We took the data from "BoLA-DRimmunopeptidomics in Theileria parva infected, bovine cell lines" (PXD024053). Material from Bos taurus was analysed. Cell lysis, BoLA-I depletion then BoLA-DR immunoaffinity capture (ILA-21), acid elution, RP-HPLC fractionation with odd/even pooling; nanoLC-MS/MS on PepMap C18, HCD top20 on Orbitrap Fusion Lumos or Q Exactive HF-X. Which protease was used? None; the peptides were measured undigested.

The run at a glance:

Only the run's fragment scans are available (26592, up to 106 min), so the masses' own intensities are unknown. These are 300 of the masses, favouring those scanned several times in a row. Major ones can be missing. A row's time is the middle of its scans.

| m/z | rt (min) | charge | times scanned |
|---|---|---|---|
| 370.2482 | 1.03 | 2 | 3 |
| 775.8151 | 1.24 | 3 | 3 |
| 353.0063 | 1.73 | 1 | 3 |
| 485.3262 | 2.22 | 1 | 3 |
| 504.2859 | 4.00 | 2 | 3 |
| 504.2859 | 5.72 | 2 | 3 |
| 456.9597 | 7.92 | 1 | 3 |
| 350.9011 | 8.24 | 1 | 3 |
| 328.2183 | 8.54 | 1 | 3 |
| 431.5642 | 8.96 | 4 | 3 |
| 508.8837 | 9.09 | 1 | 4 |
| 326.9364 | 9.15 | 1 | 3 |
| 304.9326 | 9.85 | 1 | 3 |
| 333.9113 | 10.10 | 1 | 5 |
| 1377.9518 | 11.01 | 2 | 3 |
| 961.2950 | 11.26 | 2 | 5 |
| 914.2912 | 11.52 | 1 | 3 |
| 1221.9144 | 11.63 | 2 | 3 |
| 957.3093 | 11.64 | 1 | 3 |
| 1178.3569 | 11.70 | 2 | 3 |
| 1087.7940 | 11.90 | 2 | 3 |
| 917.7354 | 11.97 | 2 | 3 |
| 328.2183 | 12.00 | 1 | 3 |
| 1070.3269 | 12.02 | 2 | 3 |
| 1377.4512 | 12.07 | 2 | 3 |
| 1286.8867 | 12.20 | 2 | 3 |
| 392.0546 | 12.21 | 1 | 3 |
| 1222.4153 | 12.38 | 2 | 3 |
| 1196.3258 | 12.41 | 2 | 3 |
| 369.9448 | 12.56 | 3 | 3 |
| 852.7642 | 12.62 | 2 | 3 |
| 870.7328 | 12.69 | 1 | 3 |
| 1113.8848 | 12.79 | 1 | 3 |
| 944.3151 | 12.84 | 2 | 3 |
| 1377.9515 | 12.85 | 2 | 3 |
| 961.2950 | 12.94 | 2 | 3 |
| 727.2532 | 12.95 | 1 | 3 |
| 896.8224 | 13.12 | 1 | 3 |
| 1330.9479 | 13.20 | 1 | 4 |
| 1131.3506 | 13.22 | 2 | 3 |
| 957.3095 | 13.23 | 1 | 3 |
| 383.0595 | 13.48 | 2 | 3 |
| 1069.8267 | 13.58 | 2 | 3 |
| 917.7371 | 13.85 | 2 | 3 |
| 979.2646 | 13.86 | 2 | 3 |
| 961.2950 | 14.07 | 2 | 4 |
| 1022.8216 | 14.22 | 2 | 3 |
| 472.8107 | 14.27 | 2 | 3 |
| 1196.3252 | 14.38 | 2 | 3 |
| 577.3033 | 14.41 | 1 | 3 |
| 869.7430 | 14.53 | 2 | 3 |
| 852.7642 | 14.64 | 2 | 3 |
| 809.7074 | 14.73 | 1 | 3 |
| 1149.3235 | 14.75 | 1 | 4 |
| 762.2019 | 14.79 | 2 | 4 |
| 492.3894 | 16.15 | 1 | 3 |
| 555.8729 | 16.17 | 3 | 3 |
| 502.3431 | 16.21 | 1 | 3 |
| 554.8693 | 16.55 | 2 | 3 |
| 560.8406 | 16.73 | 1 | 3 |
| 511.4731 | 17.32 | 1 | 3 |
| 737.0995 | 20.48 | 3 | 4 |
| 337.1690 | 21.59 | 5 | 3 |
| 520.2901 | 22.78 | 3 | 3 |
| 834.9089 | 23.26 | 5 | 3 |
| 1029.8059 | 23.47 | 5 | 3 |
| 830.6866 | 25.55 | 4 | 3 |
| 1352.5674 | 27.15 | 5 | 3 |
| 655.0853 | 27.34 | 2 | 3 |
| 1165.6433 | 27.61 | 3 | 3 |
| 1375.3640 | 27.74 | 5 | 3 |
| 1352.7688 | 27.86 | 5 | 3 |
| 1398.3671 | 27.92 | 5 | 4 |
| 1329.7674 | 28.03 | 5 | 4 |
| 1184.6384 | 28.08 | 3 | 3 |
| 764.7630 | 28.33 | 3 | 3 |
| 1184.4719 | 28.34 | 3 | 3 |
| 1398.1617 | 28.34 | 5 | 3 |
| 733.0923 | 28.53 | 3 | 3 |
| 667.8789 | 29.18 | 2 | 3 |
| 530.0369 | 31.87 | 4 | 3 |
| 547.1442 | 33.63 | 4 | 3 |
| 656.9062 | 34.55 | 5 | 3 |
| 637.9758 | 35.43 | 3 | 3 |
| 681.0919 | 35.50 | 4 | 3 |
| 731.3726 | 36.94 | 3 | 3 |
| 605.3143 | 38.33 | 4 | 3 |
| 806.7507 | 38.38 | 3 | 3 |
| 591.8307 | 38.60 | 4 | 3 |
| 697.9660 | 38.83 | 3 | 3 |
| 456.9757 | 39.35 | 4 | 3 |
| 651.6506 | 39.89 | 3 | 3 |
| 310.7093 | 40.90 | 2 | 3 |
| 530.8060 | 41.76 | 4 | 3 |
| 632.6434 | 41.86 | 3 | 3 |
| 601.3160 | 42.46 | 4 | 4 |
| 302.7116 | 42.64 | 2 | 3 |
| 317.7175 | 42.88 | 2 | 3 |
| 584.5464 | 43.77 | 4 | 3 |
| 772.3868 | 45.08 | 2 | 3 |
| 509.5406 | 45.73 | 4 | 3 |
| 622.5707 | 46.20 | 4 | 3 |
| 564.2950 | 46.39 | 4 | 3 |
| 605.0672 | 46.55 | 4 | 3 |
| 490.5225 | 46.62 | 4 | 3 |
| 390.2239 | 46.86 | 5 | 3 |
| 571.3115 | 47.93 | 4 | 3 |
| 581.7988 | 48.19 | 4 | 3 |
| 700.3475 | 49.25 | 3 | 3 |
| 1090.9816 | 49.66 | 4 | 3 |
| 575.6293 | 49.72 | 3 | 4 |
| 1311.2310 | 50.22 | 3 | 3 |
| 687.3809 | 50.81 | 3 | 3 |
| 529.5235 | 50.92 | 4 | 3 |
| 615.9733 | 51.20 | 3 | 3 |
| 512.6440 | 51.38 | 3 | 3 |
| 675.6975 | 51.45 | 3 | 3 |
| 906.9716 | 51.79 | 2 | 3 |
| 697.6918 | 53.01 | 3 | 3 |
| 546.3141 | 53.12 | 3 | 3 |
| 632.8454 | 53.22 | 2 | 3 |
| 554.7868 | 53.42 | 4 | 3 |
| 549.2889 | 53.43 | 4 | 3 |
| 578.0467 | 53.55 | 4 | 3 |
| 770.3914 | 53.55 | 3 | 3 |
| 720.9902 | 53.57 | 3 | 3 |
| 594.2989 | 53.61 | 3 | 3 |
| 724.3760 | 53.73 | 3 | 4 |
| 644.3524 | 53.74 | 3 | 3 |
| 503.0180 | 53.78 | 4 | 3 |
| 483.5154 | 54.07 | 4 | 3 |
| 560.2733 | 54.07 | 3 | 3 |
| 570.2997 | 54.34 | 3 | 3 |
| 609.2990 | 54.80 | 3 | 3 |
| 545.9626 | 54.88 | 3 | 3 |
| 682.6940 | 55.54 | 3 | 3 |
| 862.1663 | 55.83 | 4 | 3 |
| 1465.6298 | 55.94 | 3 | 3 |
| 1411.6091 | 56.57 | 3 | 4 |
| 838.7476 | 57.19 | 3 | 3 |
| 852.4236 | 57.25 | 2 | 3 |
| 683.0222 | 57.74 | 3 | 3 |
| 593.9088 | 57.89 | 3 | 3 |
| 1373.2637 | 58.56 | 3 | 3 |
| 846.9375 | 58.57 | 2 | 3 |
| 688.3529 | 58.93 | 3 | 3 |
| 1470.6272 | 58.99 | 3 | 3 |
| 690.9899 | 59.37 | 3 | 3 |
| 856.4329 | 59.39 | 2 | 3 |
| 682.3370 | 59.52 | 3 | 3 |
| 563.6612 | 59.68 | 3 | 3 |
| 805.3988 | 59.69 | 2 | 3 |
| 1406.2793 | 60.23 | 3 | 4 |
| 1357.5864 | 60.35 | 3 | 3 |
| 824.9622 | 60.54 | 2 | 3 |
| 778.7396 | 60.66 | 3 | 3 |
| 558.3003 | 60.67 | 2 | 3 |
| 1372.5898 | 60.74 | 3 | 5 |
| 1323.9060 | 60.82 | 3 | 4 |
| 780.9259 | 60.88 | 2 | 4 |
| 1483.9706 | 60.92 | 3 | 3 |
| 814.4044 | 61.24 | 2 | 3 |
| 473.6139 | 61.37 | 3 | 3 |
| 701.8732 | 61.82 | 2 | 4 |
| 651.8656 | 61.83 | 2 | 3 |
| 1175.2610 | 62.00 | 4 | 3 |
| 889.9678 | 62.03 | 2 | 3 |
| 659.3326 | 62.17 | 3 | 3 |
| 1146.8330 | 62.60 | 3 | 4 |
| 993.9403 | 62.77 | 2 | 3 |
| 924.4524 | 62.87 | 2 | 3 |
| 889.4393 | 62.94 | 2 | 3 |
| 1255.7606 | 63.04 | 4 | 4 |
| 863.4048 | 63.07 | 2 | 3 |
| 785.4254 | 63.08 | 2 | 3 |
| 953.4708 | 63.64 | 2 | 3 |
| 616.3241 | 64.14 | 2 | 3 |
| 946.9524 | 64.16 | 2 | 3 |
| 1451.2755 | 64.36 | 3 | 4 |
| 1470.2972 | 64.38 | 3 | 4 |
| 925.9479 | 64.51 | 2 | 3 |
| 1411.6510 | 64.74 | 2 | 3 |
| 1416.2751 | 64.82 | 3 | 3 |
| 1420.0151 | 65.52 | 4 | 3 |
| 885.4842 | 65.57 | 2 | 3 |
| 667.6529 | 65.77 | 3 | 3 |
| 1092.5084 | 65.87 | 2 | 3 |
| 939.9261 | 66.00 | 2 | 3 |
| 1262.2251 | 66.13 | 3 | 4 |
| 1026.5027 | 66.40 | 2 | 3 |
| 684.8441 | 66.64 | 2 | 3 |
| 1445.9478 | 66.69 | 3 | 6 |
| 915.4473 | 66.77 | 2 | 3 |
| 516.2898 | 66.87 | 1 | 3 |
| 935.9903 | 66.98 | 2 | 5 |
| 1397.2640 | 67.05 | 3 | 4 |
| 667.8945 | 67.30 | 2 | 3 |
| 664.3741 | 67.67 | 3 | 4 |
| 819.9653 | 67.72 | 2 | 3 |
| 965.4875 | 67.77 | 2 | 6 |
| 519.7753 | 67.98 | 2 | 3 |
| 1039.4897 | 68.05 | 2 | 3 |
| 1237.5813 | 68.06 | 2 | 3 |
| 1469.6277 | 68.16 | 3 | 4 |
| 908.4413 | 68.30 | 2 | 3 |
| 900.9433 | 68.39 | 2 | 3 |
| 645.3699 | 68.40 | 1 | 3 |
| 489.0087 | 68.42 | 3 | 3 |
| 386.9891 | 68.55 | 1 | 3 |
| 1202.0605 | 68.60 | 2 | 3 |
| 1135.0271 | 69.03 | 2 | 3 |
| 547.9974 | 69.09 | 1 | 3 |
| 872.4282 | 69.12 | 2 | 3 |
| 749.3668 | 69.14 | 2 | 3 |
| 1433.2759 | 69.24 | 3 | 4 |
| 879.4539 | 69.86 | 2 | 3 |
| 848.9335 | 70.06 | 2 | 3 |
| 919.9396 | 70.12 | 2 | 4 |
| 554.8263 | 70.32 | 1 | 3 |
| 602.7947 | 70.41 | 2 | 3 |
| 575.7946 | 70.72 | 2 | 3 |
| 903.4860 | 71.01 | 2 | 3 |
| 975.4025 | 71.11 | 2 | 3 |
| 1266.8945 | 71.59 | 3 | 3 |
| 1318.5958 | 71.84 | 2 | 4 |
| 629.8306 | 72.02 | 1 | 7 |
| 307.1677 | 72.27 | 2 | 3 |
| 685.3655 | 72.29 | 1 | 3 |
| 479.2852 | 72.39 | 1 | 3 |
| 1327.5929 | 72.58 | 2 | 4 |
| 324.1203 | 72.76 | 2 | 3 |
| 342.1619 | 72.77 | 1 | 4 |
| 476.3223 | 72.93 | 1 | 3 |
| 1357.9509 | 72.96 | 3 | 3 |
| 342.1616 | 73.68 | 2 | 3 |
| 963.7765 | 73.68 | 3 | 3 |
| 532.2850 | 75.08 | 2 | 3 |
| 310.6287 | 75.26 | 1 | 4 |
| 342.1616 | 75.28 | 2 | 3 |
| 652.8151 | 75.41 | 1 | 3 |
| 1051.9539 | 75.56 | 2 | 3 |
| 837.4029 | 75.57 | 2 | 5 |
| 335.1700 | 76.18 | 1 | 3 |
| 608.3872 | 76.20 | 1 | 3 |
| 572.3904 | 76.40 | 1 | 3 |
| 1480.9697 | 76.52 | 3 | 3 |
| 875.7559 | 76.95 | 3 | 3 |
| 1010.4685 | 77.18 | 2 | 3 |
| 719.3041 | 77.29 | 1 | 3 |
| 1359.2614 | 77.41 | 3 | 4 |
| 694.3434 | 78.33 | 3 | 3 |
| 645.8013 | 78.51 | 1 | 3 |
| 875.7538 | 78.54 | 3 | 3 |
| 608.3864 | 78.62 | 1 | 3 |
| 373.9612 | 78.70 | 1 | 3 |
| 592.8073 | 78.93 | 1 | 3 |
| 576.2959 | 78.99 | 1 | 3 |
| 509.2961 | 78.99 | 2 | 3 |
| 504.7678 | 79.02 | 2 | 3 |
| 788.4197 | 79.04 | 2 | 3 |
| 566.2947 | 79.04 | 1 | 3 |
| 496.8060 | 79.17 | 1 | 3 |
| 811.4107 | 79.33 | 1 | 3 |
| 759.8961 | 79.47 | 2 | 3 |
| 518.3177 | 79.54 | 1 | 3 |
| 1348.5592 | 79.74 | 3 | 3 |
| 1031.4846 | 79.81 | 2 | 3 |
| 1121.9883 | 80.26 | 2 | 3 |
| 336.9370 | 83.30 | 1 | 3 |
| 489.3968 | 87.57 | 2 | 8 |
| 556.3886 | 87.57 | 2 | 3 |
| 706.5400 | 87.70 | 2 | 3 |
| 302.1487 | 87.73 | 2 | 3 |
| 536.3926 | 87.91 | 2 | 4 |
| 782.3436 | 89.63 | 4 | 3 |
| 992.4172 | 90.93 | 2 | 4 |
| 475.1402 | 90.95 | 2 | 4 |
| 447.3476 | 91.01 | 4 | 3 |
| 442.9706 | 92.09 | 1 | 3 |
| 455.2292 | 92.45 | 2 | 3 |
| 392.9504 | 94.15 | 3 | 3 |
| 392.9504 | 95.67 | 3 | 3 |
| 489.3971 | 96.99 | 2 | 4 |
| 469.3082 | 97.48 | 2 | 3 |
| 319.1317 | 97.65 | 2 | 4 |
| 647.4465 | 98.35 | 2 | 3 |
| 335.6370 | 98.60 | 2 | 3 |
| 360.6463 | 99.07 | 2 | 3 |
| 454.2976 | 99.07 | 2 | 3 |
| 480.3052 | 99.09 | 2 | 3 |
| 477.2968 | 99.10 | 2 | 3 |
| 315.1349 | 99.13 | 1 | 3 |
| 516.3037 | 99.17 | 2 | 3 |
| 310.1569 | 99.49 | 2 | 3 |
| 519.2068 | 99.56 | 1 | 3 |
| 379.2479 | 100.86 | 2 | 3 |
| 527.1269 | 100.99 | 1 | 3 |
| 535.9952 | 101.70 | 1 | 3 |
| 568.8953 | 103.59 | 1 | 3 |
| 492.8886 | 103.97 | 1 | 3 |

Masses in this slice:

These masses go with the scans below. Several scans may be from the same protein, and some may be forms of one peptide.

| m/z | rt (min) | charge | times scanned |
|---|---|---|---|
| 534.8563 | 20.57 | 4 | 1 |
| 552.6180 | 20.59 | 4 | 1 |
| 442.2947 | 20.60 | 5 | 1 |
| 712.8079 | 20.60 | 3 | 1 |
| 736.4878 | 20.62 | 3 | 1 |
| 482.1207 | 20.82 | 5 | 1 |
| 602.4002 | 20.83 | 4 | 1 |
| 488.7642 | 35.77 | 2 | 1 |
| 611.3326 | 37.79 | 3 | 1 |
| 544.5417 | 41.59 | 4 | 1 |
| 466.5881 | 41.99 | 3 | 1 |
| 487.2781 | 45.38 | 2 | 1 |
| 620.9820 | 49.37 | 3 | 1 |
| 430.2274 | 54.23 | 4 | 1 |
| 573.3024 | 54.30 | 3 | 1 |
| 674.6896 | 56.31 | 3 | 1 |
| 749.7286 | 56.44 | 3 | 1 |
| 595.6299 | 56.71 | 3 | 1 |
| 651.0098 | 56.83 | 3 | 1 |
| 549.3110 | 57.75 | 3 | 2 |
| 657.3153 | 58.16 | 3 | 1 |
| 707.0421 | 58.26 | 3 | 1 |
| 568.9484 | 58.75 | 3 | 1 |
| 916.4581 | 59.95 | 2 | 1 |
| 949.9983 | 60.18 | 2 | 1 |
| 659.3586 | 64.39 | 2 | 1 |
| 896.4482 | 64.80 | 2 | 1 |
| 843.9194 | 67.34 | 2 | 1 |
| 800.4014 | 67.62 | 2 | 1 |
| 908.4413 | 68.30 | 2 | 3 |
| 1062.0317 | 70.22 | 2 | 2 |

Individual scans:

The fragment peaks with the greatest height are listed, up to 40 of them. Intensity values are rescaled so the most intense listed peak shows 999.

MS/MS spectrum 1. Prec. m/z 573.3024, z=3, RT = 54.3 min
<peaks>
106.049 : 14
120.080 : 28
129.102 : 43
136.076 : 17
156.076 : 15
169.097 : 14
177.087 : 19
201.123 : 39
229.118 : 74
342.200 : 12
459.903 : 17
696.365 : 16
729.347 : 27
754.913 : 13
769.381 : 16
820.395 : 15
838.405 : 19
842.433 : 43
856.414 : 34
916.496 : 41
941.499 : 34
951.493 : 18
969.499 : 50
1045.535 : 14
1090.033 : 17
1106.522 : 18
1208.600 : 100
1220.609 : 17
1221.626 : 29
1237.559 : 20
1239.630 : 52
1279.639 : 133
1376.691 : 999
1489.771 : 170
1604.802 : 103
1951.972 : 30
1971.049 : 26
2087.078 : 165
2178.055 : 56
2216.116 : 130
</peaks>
Matched peaks: 120.080 is immonium F, 136.076 is immonium Y, 156.076 is y1, 169.097 is int PA, 201.123 is a2, 229.118 is b2, 342.200 is b3, 916.496 is y7, 1045.535 is y8, 1208.600 is y9, 1279.639 is y10, 1376.691 is y11, 1489.771 is y12, 1604.802 is y13
Suggested sequence: LDLPAYESFEKLRH (prob. 99%)

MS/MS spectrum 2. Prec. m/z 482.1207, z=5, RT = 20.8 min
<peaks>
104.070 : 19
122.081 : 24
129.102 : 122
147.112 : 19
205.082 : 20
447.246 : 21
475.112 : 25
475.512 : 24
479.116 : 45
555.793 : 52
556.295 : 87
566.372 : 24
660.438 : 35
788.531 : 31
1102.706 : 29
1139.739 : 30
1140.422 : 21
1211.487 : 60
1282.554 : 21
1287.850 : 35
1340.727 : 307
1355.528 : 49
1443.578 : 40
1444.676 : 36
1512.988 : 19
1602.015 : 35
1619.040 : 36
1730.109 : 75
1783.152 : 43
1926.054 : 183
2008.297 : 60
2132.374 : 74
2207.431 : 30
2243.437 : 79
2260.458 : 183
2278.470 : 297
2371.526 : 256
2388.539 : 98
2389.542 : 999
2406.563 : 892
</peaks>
Matched peaks: 129.102 is y1-H2O, 147.112 is y1, 660.438 is y6, 788.531 is y7, 1102.706 is b11-NH3, 1139.739 is y22²⁺, 1287.850 is y12, 1512.988 is y14, 1602.015 is b16-NH3, 1619.040 is b16, 1730.109 is b17-NH3, 1783.152 is y17, 2008.297 is y19, 2132.374 is b21, 2207.431 is y21, 2243.437 is b22-NH3, 2260.458 is b22, 2278.470 is y22, 2406.563 is parent
Suggested sequence: KAAKPKAAKPKATKAKKAVSKKK (prob. 90%)

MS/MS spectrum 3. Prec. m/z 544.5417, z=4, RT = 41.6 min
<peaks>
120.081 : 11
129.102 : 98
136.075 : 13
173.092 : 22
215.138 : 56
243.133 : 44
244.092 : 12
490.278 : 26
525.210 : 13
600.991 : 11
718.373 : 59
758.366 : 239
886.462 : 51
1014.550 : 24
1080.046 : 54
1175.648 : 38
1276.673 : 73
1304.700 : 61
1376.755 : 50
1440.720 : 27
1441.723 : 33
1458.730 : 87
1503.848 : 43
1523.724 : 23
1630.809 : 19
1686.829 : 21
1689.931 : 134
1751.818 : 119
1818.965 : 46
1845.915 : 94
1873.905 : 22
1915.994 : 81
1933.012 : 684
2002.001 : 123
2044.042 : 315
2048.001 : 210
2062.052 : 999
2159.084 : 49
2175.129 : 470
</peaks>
Matched peaks: 120.081 is immonium F, 215.138 is a2, 243.133 is b2, 244.092 is int EN, 718.373 is y7, 1440.720 is b13-NH3, 1441.723 is b13-NH3 iso1, 1689.931 is y16, 1818.965 is y17, 1915.994 is y18-NH3, 1933.012 is y18, 2044.042 is y19-H2O, 2062.052 is y19, 2175.129 is parent
Suggested sequence: IENEVFLSVPCILNARGLTS (prob. 80%) / LENFNIKNVVRMLVNENE (prob. 5%)
Probably co-isolated: KPAKPMSQMRMATPMLMRA [z=4] - 490.278 is y4, 1458.730 is b13, 1523.724 is y13, 1686.829 is b15, 1751.818 is y15, 2048.001 is y18

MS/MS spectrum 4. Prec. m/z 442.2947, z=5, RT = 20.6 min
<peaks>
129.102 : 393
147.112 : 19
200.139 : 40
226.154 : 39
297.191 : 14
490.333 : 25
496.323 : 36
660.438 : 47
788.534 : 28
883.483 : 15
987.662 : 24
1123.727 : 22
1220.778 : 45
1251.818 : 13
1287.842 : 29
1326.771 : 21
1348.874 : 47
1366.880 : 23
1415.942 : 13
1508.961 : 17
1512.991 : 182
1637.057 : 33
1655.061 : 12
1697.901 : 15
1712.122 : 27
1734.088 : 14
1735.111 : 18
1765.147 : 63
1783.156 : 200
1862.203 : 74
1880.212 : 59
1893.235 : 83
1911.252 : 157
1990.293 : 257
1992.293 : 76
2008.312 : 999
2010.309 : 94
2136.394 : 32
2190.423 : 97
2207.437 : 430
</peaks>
Against scan 2, this peptide measures about 199.13 Da lighter. Shared peaks include scan 2's y1, y6, y7, y12, y14, y17 and y19.
Matched peaks: 129.102 is y1-H2O, 147.112 is y1, 200.139 is b2, 226.154 is int KP, 297.191 is b3, 490.333 is y4, 496.323 is b5, 660.438 is y6, 788.534 is y7, 987.662 is y9, 1220.778 is b12, 1287.842 is y12, 1415.942 is y13, 1512.991 is y14, 1712.122 is y16, 1765.147 is y17-H2O, 1783.156 is y17, 1893.235 is y18-H2O, 1911.252 is y18, 1990.293 is y19-H2O, 2008.312 is y19, 2136.394 is y20, 2207.437 is parent
Suggested sequence: AKPKAAKPKATKAKKAVSKKK (prob. 99%)

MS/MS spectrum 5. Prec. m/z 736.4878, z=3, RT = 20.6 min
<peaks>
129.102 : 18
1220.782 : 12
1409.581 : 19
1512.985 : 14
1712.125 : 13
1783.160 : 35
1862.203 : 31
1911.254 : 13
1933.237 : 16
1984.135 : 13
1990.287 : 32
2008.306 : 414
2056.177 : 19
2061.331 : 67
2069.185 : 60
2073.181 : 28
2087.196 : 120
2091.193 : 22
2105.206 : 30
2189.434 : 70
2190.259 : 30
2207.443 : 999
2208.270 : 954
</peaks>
Same neutral mass as scan 4, in a different charge state and at about the same time. Shared peaks include that scan's b12, y14, y16, y17, y18 and y19.
Matched peaks: 129.102 is y1-H2O, 1220.782 is b12, 1512.985 is y14, 1712.125 is y16, 1783.160 is y17, 1911.254 is y18, 1933.237 is b19, 1990.287 is y19-H2O, 2008.306 is y19, 2061.331 is b20, 2207.443 is parent
Suggested sequence: AKPKAAKPKATKAKKAVSKKK (prob. 90%)

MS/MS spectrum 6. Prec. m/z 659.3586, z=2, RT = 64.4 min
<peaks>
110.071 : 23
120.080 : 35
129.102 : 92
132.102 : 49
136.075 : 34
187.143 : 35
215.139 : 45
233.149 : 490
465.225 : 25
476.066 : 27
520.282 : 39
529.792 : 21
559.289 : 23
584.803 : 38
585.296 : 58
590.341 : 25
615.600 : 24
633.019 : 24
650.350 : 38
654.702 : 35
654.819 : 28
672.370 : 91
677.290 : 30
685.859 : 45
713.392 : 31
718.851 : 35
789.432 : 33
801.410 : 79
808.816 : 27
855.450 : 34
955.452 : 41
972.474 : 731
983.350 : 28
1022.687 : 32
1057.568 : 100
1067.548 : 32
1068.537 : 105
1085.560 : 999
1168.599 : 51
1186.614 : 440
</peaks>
Matched peaks: 120.080 is immonium F, 132.102 is y1, 215.139 is y2-H2O, 233.149 is y2, 559.289 is b5, 584.803 is b11-H2O²⁺, 585.296 is b11-NH3²⁺, 650.350 is parent-H2O²⁺, 672.370 is b6, 801.410 is b7, 955.452 is b9-NH3, 972.474 is b9, 1057.568 is a10, 1067.548 is b10-H2O, 1068.537 is b10-NH3, 1085.560 is b10, 1168.599 is b11-H2O, 1186.614 is b11
Suggested sequence: KGPEFLENGITL (prob. 98%)

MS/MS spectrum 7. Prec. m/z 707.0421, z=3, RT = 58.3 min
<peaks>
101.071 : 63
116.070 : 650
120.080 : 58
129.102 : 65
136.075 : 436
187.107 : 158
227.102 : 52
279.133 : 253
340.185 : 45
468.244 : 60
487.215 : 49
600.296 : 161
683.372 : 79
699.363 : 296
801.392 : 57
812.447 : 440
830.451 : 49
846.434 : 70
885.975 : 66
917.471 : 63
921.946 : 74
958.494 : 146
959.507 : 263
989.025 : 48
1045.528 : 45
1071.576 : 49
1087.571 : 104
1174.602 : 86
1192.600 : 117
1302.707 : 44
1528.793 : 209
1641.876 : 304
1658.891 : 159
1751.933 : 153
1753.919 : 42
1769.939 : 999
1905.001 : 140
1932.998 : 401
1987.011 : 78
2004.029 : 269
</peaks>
Matched peaks: 101.071 is immonium Q, 116.070 is y1, 120.080 is immonium F, 136.075 is immonium Y, 187.107 is y2, 227.102 is int PE, 340.185 is int PEI, 468.244 is int PEIQ, 487.215 is b5, 600.296 is b6, 699.363 is b7, 812.447 is b8, 958.494 is b17-NH3²⁺, 959.507 is b9, 1087.571 is b10, 1174.602 is b11, 1302.707 is b12, 1528.793 is b14, 1641.876 is b15, 1751.933 is b16-H2O, 1769.939 is b16, 1905.001 is a17, 1932.998 is b17, 1987.011 is b18-NH3, 2004.029 is b18
Suggested sequence: ADDGKIVIFQSKPEIQYAP (prob. 99%)

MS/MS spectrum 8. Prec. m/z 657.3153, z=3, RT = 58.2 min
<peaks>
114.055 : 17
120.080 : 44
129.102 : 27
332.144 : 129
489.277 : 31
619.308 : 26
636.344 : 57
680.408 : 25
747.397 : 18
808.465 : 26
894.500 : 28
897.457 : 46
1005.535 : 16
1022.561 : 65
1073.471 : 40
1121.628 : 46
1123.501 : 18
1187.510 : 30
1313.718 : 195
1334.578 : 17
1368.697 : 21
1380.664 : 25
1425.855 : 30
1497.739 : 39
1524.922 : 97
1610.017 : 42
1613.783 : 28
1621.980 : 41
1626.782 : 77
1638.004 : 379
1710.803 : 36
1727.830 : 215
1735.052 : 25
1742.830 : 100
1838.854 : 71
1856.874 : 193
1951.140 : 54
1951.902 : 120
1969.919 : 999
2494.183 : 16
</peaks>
Matched peaks: 114.055 is b1, 120.080 is immonium F, 489.277 is y4, 636.344 is y5, 897.457 is y7, 1073.471 is b9, 1187.510 is b10, 1334.578 is b11, 1368.697 is y11, 1497.739 is y12, 1626.782 is y13, 1710.803 is y14-NH3, 1727.830 is y14, 1838.854 is y15-H2O, 1856.874 is y15, 1969.919 is parent
Suggested sequence: (+42.01)-AETEERSLDNFFAKRD (prob. 99%)
Probably co-isolated: RLEPAIQKFTKIVIPTD [z=3] - 332.144 is y3, 680.408 is b6, 808.465 is b7, 1425.855 is b12, 1524.922 is b13, 1638.004 is b14, 1735.052 is b15

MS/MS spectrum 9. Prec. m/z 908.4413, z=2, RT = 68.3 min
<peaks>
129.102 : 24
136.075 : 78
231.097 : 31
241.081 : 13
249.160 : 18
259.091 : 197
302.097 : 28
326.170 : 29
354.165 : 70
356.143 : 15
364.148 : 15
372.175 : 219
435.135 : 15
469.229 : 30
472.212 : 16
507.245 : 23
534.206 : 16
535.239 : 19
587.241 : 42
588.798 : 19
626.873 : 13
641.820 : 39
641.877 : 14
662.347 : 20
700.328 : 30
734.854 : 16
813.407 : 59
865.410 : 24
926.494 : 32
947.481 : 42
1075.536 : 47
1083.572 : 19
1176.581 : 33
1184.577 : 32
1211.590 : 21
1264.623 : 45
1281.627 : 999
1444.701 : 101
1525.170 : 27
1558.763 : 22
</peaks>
Matched peaks: 136.075 is immonium Y, 231.097 is a2, 241.081 is b2-H2O, 259.091 is b2, 354.165 is b3-H2O, 356.143 is int PEE, 372.175 is b3, 469.229 is int PEEL, 472.212 is y4, 507.245 is a4, 535.239 is b4, 587.241 is y5, 700.328 is y6, 813.407 is y7, 926.494 is y8, 1184.577 is y10, 1281.627 is y11, 1444.701 is y12
Suggested sequence: EELYPEELLIDHQTS (prob. 99%)

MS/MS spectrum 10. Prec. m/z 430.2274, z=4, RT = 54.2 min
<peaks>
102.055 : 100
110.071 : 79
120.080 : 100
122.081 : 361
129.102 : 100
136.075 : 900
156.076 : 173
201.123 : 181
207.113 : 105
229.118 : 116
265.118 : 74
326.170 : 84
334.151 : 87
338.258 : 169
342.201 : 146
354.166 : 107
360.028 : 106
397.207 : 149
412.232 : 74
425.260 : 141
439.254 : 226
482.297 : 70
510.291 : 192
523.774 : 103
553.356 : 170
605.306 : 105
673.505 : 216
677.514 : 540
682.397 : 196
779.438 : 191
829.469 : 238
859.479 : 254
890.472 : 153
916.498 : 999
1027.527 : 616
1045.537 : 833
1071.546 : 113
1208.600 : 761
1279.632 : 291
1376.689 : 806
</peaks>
The same neutral mass as scan 1, at another charge and at about the same time. Recurring here: that scan's b2, b3, y1, y7, y8, y9, y10 and y11.
Matched peaks: 102.055 is immonium E, 110.071 is immonium H, 120.080 is immonium F, 136.075 is immonium Y, 156.076 is y1, 201.123 is a2, 229.118 is b2, 326.170 is int DLP, 342.201 is b3, 397.207 is int DLPA, 425.260 is y3, 439.254 is b4, 482.297 is a5, 510.291 is b5, 553.356 is y4, 682.397 is y5, 829.469 is y6, 916.498 is y7, 1027.527 is y8-H2O, 1045.537 is y8, 1208.600 is y9, 1279.632 is y10, 1376.689 is y11
Suggested sequence: LDLPAYESFEKLRH (prob. 99%)

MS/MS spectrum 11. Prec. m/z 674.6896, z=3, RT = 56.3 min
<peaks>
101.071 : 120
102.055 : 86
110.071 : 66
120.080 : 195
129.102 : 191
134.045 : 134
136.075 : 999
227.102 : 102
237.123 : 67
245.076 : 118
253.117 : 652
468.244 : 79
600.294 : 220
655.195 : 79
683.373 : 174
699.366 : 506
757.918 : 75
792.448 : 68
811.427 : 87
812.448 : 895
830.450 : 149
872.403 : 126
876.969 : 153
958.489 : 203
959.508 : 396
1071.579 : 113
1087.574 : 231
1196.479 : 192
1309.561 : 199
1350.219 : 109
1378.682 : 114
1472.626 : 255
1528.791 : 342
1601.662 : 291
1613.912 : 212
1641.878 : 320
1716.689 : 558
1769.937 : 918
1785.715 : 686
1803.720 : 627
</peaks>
Against scan 7, this peptide measures about 97.06 Da lighter. Shared peaks include scan 7's b6, b7, b8, b9, b10, b14, b15 and b16.
Matched peaks: 101.071 is immonium Q, 102.055 is immonium E, 120.080 is immonium F, 136.075 is immonium Y, 227.102 is int PE, 253.117 is y2, 468.244 is y8²⁺, 600.294 is b6, 699.366 is b7, 812.448 is b8, 958.489 is b17-NH3²⁺, 959.508 is b9, 1087.574 is b10, 1528.791 is b14, 1641.878 is b15, 1769.937 is b16
Suggested sequence: ADDGKIVIFQSKPEIQYA (prob. 90%)

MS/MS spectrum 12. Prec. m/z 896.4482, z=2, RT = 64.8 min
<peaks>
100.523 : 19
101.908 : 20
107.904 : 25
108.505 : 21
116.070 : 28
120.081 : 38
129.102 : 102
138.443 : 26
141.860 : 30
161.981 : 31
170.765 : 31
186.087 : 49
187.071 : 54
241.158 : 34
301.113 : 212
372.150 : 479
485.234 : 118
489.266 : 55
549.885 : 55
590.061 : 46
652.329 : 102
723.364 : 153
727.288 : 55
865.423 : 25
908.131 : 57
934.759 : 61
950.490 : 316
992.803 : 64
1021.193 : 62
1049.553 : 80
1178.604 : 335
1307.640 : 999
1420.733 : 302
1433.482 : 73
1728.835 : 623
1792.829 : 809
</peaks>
Matched peaks: 129.102 is y1-H2O, 186.087 is int AN, 187.071 is b2, 301.113 is b3, 372.150 is b4, 485.234 is b5, 489.266 is y4, 652.329 is y5, 723.364 is y6, 950.490 is y8, 1049.553 is y9, 1178.604 is y10, 1307.640 is y11, 1420.733 is y12
Suggested sequence: DANAIEEVNLAYENVK (prob. 90%)

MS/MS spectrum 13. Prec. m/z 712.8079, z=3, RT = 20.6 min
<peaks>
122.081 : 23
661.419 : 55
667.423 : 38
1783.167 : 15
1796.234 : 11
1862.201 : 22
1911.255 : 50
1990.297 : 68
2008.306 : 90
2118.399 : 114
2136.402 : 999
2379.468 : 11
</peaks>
Compared with scan 4, the neutral mass is about 71.04 Da lighter. Shared peaks include scan 4's y17, y18 and y19.
Matched peaks: 1783.167 is y17, 1862.201 is b18, 1911.255 is y18, 1990.297 is b19, 2008.306 is y19, 2136.402 is parent
Suggested sequence: KPKAAKPKATKAKKAVSKKK (prob. 90%)

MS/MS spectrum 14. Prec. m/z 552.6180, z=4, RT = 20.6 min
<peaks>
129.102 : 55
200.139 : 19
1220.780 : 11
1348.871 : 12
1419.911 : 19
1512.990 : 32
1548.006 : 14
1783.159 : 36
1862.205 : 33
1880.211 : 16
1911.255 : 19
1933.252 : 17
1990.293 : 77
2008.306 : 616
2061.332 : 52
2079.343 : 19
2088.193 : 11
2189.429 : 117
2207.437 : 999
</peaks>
Same neutral mass as scan 5, in a different charge state and at about the same time. Shared peaks include scan 5's b12, b19, b20, y14, y17, y18 and y19.
Matched peaks: 129.102 is y1-H2O, 200.139 is b2, 1220.780 is b12, 1419.911 is b14, 1512.990 is y14, 1548.006 is b15, 1783.159 is y17, 1911.255 is y18, 1933.252 is b19, 1990.293 is y19-H2O, 2008.306 is y19, 2061.332 is b20, 2207.437 is parent
Suggested sequence: AKPKAAKPKATKAKKAVSKKK (prob. 90%)

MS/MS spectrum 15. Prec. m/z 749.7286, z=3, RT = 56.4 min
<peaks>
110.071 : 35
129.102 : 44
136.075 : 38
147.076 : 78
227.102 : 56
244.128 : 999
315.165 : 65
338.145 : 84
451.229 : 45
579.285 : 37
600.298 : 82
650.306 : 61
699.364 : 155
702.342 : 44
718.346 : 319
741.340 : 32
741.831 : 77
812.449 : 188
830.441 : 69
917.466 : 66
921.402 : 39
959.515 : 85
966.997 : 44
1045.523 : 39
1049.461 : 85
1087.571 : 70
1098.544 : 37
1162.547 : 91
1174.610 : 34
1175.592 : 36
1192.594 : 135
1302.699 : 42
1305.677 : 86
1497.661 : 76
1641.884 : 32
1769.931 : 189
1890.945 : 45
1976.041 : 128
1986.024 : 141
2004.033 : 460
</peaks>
Relative to scan 7, this peptide measures about 128.06 Da heavier. The peaks in common include that scan's b8, b9, b10, b11, b12, b15, b16 and b18. Moved by the same mass: scan 7's y1 to 244.128 (y2 here), y2 to 315.165 (y3 here).
Matched peaks: 136.075 is immonium Y, 147.076 is y1, 227.102 is y2-NH3, 244.128 is y2, 315.165 is y3, 600.298 is b6, 699.364 is b7, 702.342 is y6-NH3, 812.449 is b8, 959.515 is b9, 966.997 is b17²⁺, 1087.571 is b10, 1174.610 is b11, 1302.699 is b12, 1641.884 is b15, 1769.931 is b16, 1976.041 is a18, 1986.024 is b18-H2O, 2004.033 is b18
Suggested sequence: ADDGKIVIFQSKPEIQYAPQ (prob. 99%)

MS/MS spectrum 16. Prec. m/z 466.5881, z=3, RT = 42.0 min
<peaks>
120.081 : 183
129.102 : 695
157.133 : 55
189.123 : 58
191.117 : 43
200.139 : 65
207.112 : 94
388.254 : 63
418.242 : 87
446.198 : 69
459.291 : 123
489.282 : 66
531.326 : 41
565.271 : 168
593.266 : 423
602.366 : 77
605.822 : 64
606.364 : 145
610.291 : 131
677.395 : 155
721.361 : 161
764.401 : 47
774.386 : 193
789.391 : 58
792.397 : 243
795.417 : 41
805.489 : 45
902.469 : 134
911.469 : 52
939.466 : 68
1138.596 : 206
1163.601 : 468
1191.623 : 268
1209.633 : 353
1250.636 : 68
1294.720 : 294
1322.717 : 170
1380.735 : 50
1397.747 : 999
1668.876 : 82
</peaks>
Matched peaks: 120.081 is immonium F, 189.123 is y2, 200.139 is int KA, 388.254 is y4, 418.242 is int KAFA, 446.198 is b4, 459.291 is y5, 565.271 is a5, 593.266 is b5, 606.364 is y6, 677.395 is y7, 721.361 is b6, 764.401 is a7, 774.386 is b7-H2O, 792.397 is b7, 805.489 is y8, 911.469 is a8, 939.466 is b8, 1138.596 is b10, 1191.623 is b11-H2O, 1209.633 is b11, 1294.720 is a12, 1322.717 is b12, 1397.747 is parent
Suggested sequence: SRDSFKAFAKALG (prob. 99%)

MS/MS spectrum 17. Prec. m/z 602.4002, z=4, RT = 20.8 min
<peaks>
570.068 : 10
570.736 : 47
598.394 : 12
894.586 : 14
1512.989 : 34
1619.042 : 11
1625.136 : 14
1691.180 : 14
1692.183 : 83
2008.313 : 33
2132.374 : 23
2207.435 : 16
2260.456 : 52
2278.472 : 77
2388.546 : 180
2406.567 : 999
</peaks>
Same neutral mass as scan 2, at another charge and at about the same time. Shared peaks include that scan's b16, b21, b22, y14, y19, y21 and y22.
Matched peaks: 894.586 is b9, 1512.989 is y14, 1619.042 is b16, 2008.313 is y19, 2132.374 is b21, 2207.435 is y21, 2260.456 is b22, 2278.472 is y22, 2406.567 is parent
Suggested sequence: KAAKPKAAKPKATKAKKAVSKKK (prob. 90%)

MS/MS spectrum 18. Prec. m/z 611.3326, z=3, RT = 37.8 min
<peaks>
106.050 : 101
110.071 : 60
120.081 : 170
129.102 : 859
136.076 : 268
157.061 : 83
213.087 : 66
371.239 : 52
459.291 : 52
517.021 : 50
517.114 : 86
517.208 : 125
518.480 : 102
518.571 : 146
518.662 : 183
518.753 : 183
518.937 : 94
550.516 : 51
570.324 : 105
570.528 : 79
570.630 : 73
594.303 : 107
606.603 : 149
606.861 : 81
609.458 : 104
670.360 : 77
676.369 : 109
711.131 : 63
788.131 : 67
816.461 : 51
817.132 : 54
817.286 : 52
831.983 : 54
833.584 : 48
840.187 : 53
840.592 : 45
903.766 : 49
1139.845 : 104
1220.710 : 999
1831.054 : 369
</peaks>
Matched peaks: no ion series assigned
Suggested sequence: unidentified

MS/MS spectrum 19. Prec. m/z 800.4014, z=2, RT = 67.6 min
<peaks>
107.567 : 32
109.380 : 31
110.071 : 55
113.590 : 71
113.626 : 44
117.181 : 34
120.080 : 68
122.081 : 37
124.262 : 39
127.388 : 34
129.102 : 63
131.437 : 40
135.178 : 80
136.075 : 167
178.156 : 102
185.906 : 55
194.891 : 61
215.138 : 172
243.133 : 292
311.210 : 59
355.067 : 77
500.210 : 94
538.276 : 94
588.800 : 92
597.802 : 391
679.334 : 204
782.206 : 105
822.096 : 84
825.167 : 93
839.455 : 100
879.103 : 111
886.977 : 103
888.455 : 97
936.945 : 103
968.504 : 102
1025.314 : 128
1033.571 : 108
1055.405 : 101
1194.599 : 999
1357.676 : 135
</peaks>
Matched peaks: 110.071 is immonium H, 136.075 is immonium Y, 215.138 is a2, 243.133 is b2, 500.210 is y4, 588.800 is y10-H2O²⁺, 597.802 is y10²⁺, 679.334 is y11²⁺, 839.455 is y7, 968.504 is y8, 1194.599 is y10
Suggested sequence: ELYPEELLIDHQT (prob. 90%)

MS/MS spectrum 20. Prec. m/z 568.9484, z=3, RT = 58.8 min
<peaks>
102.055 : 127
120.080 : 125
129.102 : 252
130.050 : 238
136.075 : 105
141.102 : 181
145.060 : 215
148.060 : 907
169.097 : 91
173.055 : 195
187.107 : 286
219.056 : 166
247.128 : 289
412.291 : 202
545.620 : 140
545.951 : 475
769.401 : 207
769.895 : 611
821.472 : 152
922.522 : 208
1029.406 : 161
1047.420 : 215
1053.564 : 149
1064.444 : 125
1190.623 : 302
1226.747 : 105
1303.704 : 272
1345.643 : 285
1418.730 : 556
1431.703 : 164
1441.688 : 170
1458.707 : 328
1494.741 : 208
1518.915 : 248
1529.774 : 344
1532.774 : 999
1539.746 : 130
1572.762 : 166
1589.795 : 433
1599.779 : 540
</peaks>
Matched peaks: 102.055 is immonium E, 130.050 is y1-H2O, 136.075 is immonium Y, 145.060 is a2, 148.060 is y1, 173.055 is b2, 247.128 is y2, 412.291 is int KIGL, 821.472 is y7, 922.522 is y8, 1029.406 is b9-H2O, 1047.420 is b9, 1053.564 is y9, 1190.623 is y10, 1303.704 is y11, 1418.730 is y12, 1458.707 is b13, 1532.774 is y13, 1539.746 is b14-H2O, 1572.762 is y14-NH3, 1589.795 is y14
Suggested sequence: DGNDLHMTYKIGLVE (prob. 99%)

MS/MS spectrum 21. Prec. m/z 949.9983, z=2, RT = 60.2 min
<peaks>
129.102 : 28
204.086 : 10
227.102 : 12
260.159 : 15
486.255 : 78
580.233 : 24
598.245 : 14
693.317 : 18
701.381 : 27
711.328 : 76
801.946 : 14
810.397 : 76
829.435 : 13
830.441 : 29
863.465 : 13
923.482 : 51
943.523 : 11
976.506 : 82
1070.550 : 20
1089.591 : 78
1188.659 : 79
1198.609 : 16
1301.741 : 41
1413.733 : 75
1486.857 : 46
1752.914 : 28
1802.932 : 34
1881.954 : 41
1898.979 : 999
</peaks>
Matched peaks: 227.102 is int PE, 260.159 is y2, 486.255 is y4, 580.233 is b6-H2O, 598.245 is b6, 693.317 is b7-H2O, 701.381 is y6, 711.328 is b7, 810.397 is b8, 829.435 is y7, 923.482 is b9, 976.506 is y8, 1070.550 is b10, 1089.591 is y9, 1188.659 is y10, 1198.609 is b11, 1301.741 is y11, 1413.733 is b13, 1486.857 is y13, 1752.914 is b16, 1898.979 is parent
Suggested sequence: (-17.03)-QADDGKIVIFQSKPEIQ (prob. 99%)

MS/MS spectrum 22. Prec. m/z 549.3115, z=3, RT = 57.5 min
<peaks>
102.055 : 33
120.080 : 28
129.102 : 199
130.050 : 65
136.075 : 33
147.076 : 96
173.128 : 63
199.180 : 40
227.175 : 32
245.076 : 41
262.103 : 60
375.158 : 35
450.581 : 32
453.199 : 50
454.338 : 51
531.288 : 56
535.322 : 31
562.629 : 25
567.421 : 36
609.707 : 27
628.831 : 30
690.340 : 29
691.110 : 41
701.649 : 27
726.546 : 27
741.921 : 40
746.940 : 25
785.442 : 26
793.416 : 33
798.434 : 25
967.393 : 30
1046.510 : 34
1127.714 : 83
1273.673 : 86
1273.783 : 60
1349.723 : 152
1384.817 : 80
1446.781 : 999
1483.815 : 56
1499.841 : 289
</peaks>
Matched peaks: 102.055 is immonium E, 120.080 is immonium F, 130.050 is y1-NH3, 147.076 is y1, 199.180 is a2, 227.175 is b2, 245.076 is y2-NH3, 262.103 is y2, 454.338 is b4, 567.421 is b5, 1127.714 is b10, 1384.817 is b12, 1499.841 is b13
Suggested sequence: LLKVIKFLGDEQDQ (prob. 90%)

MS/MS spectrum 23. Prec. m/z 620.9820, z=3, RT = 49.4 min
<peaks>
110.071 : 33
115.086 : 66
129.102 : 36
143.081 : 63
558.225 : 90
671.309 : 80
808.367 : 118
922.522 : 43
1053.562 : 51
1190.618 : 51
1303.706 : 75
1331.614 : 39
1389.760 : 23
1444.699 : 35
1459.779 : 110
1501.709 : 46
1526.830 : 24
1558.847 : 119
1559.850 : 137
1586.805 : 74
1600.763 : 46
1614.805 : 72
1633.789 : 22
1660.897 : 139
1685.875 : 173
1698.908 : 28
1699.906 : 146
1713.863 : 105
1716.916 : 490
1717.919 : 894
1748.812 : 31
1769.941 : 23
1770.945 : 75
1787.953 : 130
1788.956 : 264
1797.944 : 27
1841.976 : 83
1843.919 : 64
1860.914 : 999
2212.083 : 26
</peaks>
Compared with scan 20, the neutral mass is about 156.10 Da heavier. The peaks in common include scan 20's y8, y9, y10 and y11. Shifted by that mass: scan 20's b13 to 1614.805 (b14 here).
Matched peaks: 110.071 is immonium H, 558.225 is b5, 671.309 is b6, 808.367 is b7, 922.522 is y8, 1053.562 is y9, 1190.618 is y10, 1303.706 is y11, 1331.614 is b11, 1444.699 is b12, 1501.709 is b13, 1586.805 is a14, 1614.805 is b14, 1685.875 is a15, 1713.863 is b15, 1860.914 is parent
Suggested sequence: RDGNDLHMTYKIGLVE (prob. 99%)

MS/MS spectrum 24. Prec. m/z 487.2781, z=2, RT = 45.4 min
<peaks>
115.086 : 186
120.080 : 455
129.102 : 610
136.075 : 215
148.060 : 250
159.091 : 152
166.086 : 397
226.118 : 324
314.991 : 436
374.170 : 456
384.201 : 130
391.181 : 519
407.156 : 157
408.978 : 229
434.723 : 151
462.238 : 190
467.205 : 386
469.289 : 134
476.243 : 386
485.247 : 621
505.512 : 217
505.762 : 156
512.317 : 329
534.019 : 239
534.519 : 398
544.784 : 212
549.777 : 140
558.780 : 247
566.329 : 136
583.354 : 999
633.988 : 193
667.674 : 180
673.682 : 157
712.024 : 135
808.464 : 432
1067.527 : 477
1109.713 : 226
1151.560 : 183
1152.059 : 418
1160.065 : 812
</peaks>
Matched peaks: 120.080 is immonium F, 166.086 is y1, 374.170 is y3-NH3, 462.238 is y4, 512.317 is b5, 566.329 is b6-NH3, 583.354 is b6, 808.464 is b8
Suggested sequence: GKINVAPQF (prob. 65%)

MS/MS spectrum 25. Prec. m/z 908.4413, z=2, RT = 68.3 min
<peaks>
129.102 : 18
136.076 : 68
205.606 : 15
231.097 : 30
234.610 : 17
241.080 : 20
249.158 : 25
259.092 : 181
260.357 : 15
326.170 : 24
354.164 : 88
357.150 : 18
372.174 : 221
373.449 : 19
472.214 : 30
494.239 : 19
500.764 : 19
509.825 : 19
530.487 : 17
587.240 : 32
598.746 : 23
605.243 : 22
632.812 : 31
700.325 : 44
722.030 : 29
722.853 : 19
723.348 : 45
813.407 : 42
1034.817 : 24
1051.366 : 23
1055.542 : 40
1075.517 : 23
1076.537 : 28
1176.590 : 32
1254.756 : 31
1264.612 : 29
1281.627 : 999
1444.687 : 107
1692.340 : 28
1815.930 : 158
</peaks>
The same precursor as scan 9 and at about the same time. The peaks in common include scan 9's b2, b3, y4, y5, y6, y7, y11 and y12.
Matched peaks: 136.076 is immonium Y, 231.097 is a2, 241.080 is b2-H2O, 259.092 is b2, 354.164 is b3-H2O, 372.174 is b3, 472.214 is y4, 587.240 is y5, 632.812 is y11-NH3²⁺, 700.325 is y6, 722.853 is y12²⁺, 813.407 is y7, 1055.542 is y9, 1264.612 is y11-NH3, 1281.627 is y11, 1444.687 is y12
Suggested sequence: EELYPEELLIDHQTS (prob. 99%)

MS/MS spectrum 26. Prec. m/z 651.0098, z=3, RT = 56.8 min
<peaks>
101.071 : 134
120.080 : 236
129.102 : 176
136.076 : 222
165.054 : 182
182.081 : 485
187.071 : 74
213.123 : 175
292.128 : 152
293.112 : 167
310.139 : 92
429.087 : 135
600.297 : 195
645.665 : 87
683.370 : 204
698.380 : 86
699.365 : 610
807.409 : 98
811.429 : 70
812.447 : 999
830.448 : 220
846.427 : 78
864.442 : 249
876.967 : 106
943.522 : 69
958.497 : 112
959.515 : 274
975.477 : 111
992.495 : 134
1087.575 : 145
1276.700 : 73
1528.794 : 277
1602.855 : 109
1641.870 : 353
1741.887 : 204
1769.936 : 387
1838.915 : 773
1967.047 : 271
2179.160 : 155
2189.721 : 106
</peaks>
Against scan 11, the neutral mass is about 71.04 Da lighter. The peaks in common include that scan's b6, b7, b8, b9, b10, b14, b15 and b16. Shifted by that mass: scan 11's y2 to 182.081 (y1 here).
Matched peaks: 101.071 is immonium Q, 120.080 is immonium F, 136.076 is immonium Y, 182.081 is y1, 187.071 is b2, 292.128 is y2-H2O, 293.112 is y2-NH3, 310.139 is y2, 600.297 is b6, 699.365 is b7, 812.447 is b8, 846.427 is y7-H2O, 864.442 is y7, 876.967 is b16-NH3²⁺, 959.515 is b9, 975.477 is y8-NH3, 992.495 is y8, 1087.575 is b10, 1528.794 is b14, 1641.870 is b15, 1769.936 is b16
Suggested sequence: ADDGKIVIFQSKPEIQY (prob. 99%)

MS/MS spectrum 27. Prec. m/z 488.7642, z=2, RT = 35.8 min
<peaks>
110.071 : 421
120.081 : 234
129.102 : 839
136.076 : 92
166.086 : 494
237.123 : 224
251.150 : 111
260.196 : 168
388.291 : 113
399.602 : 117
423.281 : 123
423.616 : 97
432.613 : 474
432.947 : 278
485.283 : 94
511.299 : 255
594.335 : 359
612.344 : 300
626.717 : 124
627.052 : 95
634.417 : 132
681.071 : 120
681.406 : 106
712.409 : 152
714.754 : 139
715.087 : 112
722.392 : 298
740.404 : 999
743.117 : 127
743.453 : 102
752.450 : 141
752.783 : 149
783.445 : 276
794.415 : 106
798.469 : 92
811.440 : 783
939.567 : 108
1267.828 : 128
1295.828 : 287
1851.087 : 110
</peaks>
Matched peaks: 120.081 is immonium F, 166.086 is y1, 237.123 is y2, 511.299 is b5, 594.335 is b6-H2O, 612.344 is b6, 712.409 is a7, 722.392 is b7-H2O, 740.404 is b7, 783.445 is a8, 794.415 is b8-NH3, 811.440 is b8
Suggested sequence: SARPVTQAF (prob. 90%)

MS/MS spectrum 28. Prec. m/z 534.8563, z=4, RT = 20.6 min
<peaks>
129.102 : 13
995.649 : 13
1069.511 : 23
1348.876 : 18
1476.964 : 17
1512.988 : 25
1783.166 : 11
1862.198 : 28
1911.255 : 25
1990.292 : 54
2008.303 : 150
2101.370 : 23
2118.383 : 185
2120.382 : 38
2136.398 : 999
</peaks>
The same neutral mass as scan 13, in a different charge state and at about the same time. The peaks in common include scan 13's b18, b19, y17, y18 and y19.
Matched peaks: 129.102 is y1-H2O, 995.649 is b19²⁺, 1348.876 is b13, 1476.964 is b14, 1512.988 is y14, 1783.166 is y17, 1862.198 is b18, 1911.255 is y18, 1990.292 is b19, 2008.303 is y19, 2136.398 is parent
Suggested sequence: KPKAAKPKATKAKKAVSKKK (prob. 90%)

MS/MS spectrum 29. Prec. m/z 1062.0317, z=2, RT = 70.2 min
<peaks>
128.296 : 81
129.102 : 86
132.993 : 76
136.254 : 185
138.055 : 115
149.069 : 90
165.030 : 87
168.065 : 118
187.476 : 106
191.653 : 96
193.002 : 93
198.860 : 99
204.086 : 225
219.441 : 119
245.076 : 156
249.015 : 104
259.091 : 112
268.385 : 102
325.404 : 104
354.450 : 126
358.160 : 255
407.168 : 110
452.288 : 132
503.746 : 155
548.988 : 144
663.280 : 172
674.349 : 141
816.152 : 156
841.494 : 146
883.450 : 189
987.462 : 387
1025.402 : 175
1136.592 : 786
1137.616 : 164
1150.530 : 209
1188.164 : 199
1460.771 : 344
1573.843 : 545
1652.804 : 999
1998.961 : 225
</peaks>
Matched peaks: 245.076 is b2, 259.091 is y2-H2O, 358.160 is b3, 663.280 is y6, 674.349 is b12²⁺, 883.450 is y16²⁺, 987.462 is y9, 1136.592 is b10, 1460.771 is b13, 1573.843 is b14, 1652.804 is y15
Suggested sequence: EDLLPSRPEVPNIIGDTEE (prob. 90%)

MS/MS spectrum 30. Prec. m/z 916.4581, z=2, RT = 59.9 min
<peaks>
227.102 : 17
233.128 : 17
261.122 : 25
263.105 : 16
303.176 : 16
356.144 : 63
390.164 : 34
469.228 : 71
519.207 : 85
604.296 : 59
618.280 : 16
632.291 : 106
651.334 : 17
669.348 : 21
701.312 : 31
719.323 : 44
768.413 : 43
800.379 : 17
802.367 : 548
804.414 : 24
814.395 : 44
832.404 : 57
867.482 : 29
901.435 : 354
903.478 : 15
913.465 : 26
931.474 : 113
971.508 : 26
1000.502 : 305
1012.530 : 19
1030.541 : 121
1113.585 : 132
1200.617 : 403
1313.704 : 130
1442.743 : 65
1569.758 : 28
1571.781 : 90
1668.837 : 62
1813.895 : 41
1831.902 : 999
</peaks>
Matched peaks: no ion series assigned
Suggested sequence: no confident match

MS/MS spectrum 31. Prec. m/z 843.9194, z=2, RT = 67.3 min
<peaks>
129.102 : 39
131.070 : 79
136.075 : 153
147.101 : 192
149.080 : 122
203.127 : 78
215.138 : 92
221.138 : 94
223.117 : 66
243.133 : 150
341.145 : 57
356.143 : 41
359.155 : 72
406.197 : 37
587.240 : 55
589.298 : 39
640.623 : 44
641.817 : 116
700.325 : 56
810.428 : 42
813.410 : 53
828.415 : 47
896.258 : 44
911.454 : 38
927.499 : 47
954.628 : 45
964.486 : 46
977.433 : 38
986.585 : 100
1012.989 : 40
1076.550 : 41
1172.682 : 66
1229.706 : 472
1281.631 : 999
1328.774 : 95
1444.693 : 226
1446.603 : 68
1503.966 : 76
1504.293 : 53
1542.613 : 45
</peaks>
Against scan 19, this peptide measures about 87.04 Da heavier. Recurring here: scan 19's b2. Moved by the same mass: scan 19's y4 to 587.240 (y5 here), y10 to 1281.631 (y11 here).
Matched peaks: 136.075 is immonium Y, 215.138 is a2, 243.133 is b2, 356.143 is int PEE, 406.197 is b3, 587.240 is y5, 700.325 is y6, 813.410 is y7, 1281.631 is y11, 1444.693 is y12
Suggested sequence: ELYPEELLIDHQTS (prob. 90%)

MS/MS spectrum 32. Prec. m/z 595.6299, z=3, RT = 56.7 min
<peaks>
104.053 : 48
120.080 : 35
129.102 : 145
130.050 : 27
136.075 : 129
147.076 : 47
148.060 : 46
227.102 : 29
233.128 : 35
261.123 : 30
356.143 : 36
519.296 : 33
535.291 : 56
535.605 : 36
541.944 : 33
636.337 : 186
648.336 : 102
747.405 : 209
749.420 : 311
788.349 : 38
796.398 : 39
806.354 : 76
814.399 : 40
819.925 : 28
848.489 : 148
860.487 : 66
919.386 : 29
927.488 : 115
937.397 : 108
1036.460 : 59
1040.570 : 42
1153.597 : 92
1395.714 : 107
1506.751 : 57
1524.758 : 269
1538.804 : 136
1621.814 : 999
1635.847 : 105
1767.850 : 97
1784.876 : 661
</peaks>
Matched peaks: 104.053 is immonium M, 130.050 is y1-H2O, 136.075 is immonium Y, 148.060 is y1, 227.102 is int PE, 233.128 is a2, 261.123 is b2, 356.143 is int PEE, 535.291 is y4, 636.337 is y5, 749.420 is y6, 788.349 is b7-H2O, 806.354 is b7, 848.489 is y7, 919.386 is b8-H2O, 937.397 is b8, 1036.460 is b9, 1153.597 is y10, 1395.714 is y12, 1506.751 is y13-H2O, 1524.758 is y13, 1621.814 is y14, 1784.876 is parent
Suggested sequence: YPEEISSMVLTKMKE (prob. 99%)
Probably co-isolated: AKNAGVEGSLIVEKIMQ [z=3] - 147.076 is y1, 519.296 is y4, 648.336 is y5, 747.405 is y6, 814.399 is b9, 860.487 is y7, 927.488 is b10, 1040.570 is b11

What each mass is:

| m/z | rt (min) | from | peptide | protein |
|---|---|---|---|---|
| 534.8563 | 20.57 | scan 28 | KPKAAKPKATKAKKAVSKKK | H1-3 |
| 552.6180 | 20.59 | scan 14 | AKPKAAKPKATKAKKAVSKKK | H1-3 |
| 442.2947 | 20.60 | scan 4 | AKPKAAKPKATKAKKAVSKKK | H1-3 |
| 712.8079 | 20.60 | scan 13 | KPKAAKPKATKAKKAVSKKK | H1-3 |
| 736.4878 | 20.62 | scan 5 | AKPKAAKPKATKAKKAVSKKK | H1-3 |
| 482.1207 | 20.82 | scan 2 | KAAKPKAAKPKATKAKKAVSKKK | H1-3 |
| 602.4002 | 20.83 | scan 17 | KAAKPKAAKPKATKAKKAVSKKK | H1-3 |
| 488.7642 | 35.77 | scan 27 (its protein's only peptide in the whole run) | SARPVTQAF | GIMAP6 (rests on one peptide) |
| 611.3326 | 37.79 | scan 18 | unknown | - |
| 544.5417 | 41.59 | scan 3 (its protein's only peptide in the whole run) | IENEVFLSVPCILNARGLTS (uncertain) | L-lactate dehydrogenase (A0A3Q1M4R3), if the peptide is right (rests on one peptide) |
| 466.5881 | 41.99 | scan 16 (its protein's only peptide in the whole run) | SRDSFKAFAKALG | MGAT1 (rests on one peptide) |
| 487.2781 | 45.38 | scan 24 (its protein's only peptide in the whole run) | GKINVAPQF (uncertain) | GNL2, if the peptide is right (rests on one peptide) |
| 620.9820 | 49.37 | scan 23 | RDGNDLHMTYKIGLVE | DNAJA2 |
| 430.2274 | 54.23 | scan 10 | LDLPAYESFEKLRH | HUWE1 |
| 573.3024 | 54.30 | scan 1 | LDLPAYESFEKLRH | HUWE1 |
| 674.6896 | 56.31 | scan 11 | ADDGKIVIFQSKPEIQYA | TMEM59 |
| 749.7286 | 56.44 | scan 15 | ADDGKIVIFQSKPEIQYAPQ | TMEM59 |
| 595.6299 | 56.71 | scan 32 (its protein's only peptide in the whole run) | YPEEISSMVLTKMKE | HSPA1A (or a close relative) (rests on one peptide) |
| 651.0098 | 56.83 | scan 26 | ADDGKIVIFQSKPEIQY | TMEM59 |
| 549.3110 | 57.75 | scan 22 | LLKVIKFLGDEQDQ | HUWE1 |
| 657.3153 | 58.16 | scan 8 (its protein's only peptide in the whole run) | (+42.01)-AETEERSLDNFFAKRD | CDV3 (rests on one peptide) |
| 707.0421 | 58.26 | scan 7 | ADDGKIVIFQSKPEIQYAP | TMEM59 |
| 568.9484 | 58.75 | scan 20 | DGNDLHMTYKIGLVE | DNAJA2 |
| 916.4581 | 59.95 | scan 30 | unknown | - |
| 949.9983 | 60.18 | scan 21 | (-17.03)-QADDGKIVIFQSKPEIQ | TMEM59 |
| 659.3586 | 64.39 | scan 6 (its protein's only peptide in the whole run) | KGPEFLENGITL | C2CD3 (rests on one peptide) |
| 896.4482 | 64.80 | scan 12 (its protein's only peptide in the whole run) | DANAIEEVNLAYENVK | DYNC1H1 (rests on one peptide) |
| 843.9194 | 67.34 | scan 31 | ELYPEELLIDHQTS | TRAFD1 |
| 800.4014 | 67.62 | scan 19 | ELYPEELLIDHQT | TRAFD1 |
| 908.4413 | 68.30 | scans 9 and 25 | EELYPEELLIDHQTS | TRAFD1 |
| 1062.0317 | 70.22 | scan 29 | EDLLPSRPEVPNIIGDTEE | DNAJA2 |

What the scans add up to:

- Scans 1, 10 and 22: 2 peptides of E3 ubiquitin-protein ligase HUWE1 (HUWE1, A0AAA9SGA6). These scans cover residues 419-432 and 4395-4408 of its 4424 residues.
- Scans 2, 4, 5, 13, 14, 17 and 28: 3 peptides of Histone H1.3 (H1-3, A7MAZ5). These scans cover residues 199-221 of its 221 residues.
- Scans 7, 11, 15, 21 and 26: 5 peptides of Transmembrane protein 59 (TMEM59, Q3T0Q2). These scans cover residues 171-191 of its 323 residues.
- Scans 9, 19, 25 and 31: 3 peptides of TRAF-type zinc finger domain-containing protein 1 (TRAFD1, Q58D05). These scans cover residues 296-310 of its 580 residues.
- Scans 20, 23 and 29: 3 peptides of DnaJ homolog subfamily A member 2 (DNAJA2, Q2HJ94). These scans cover residues 262-277 and 352-370 of its 412 residues.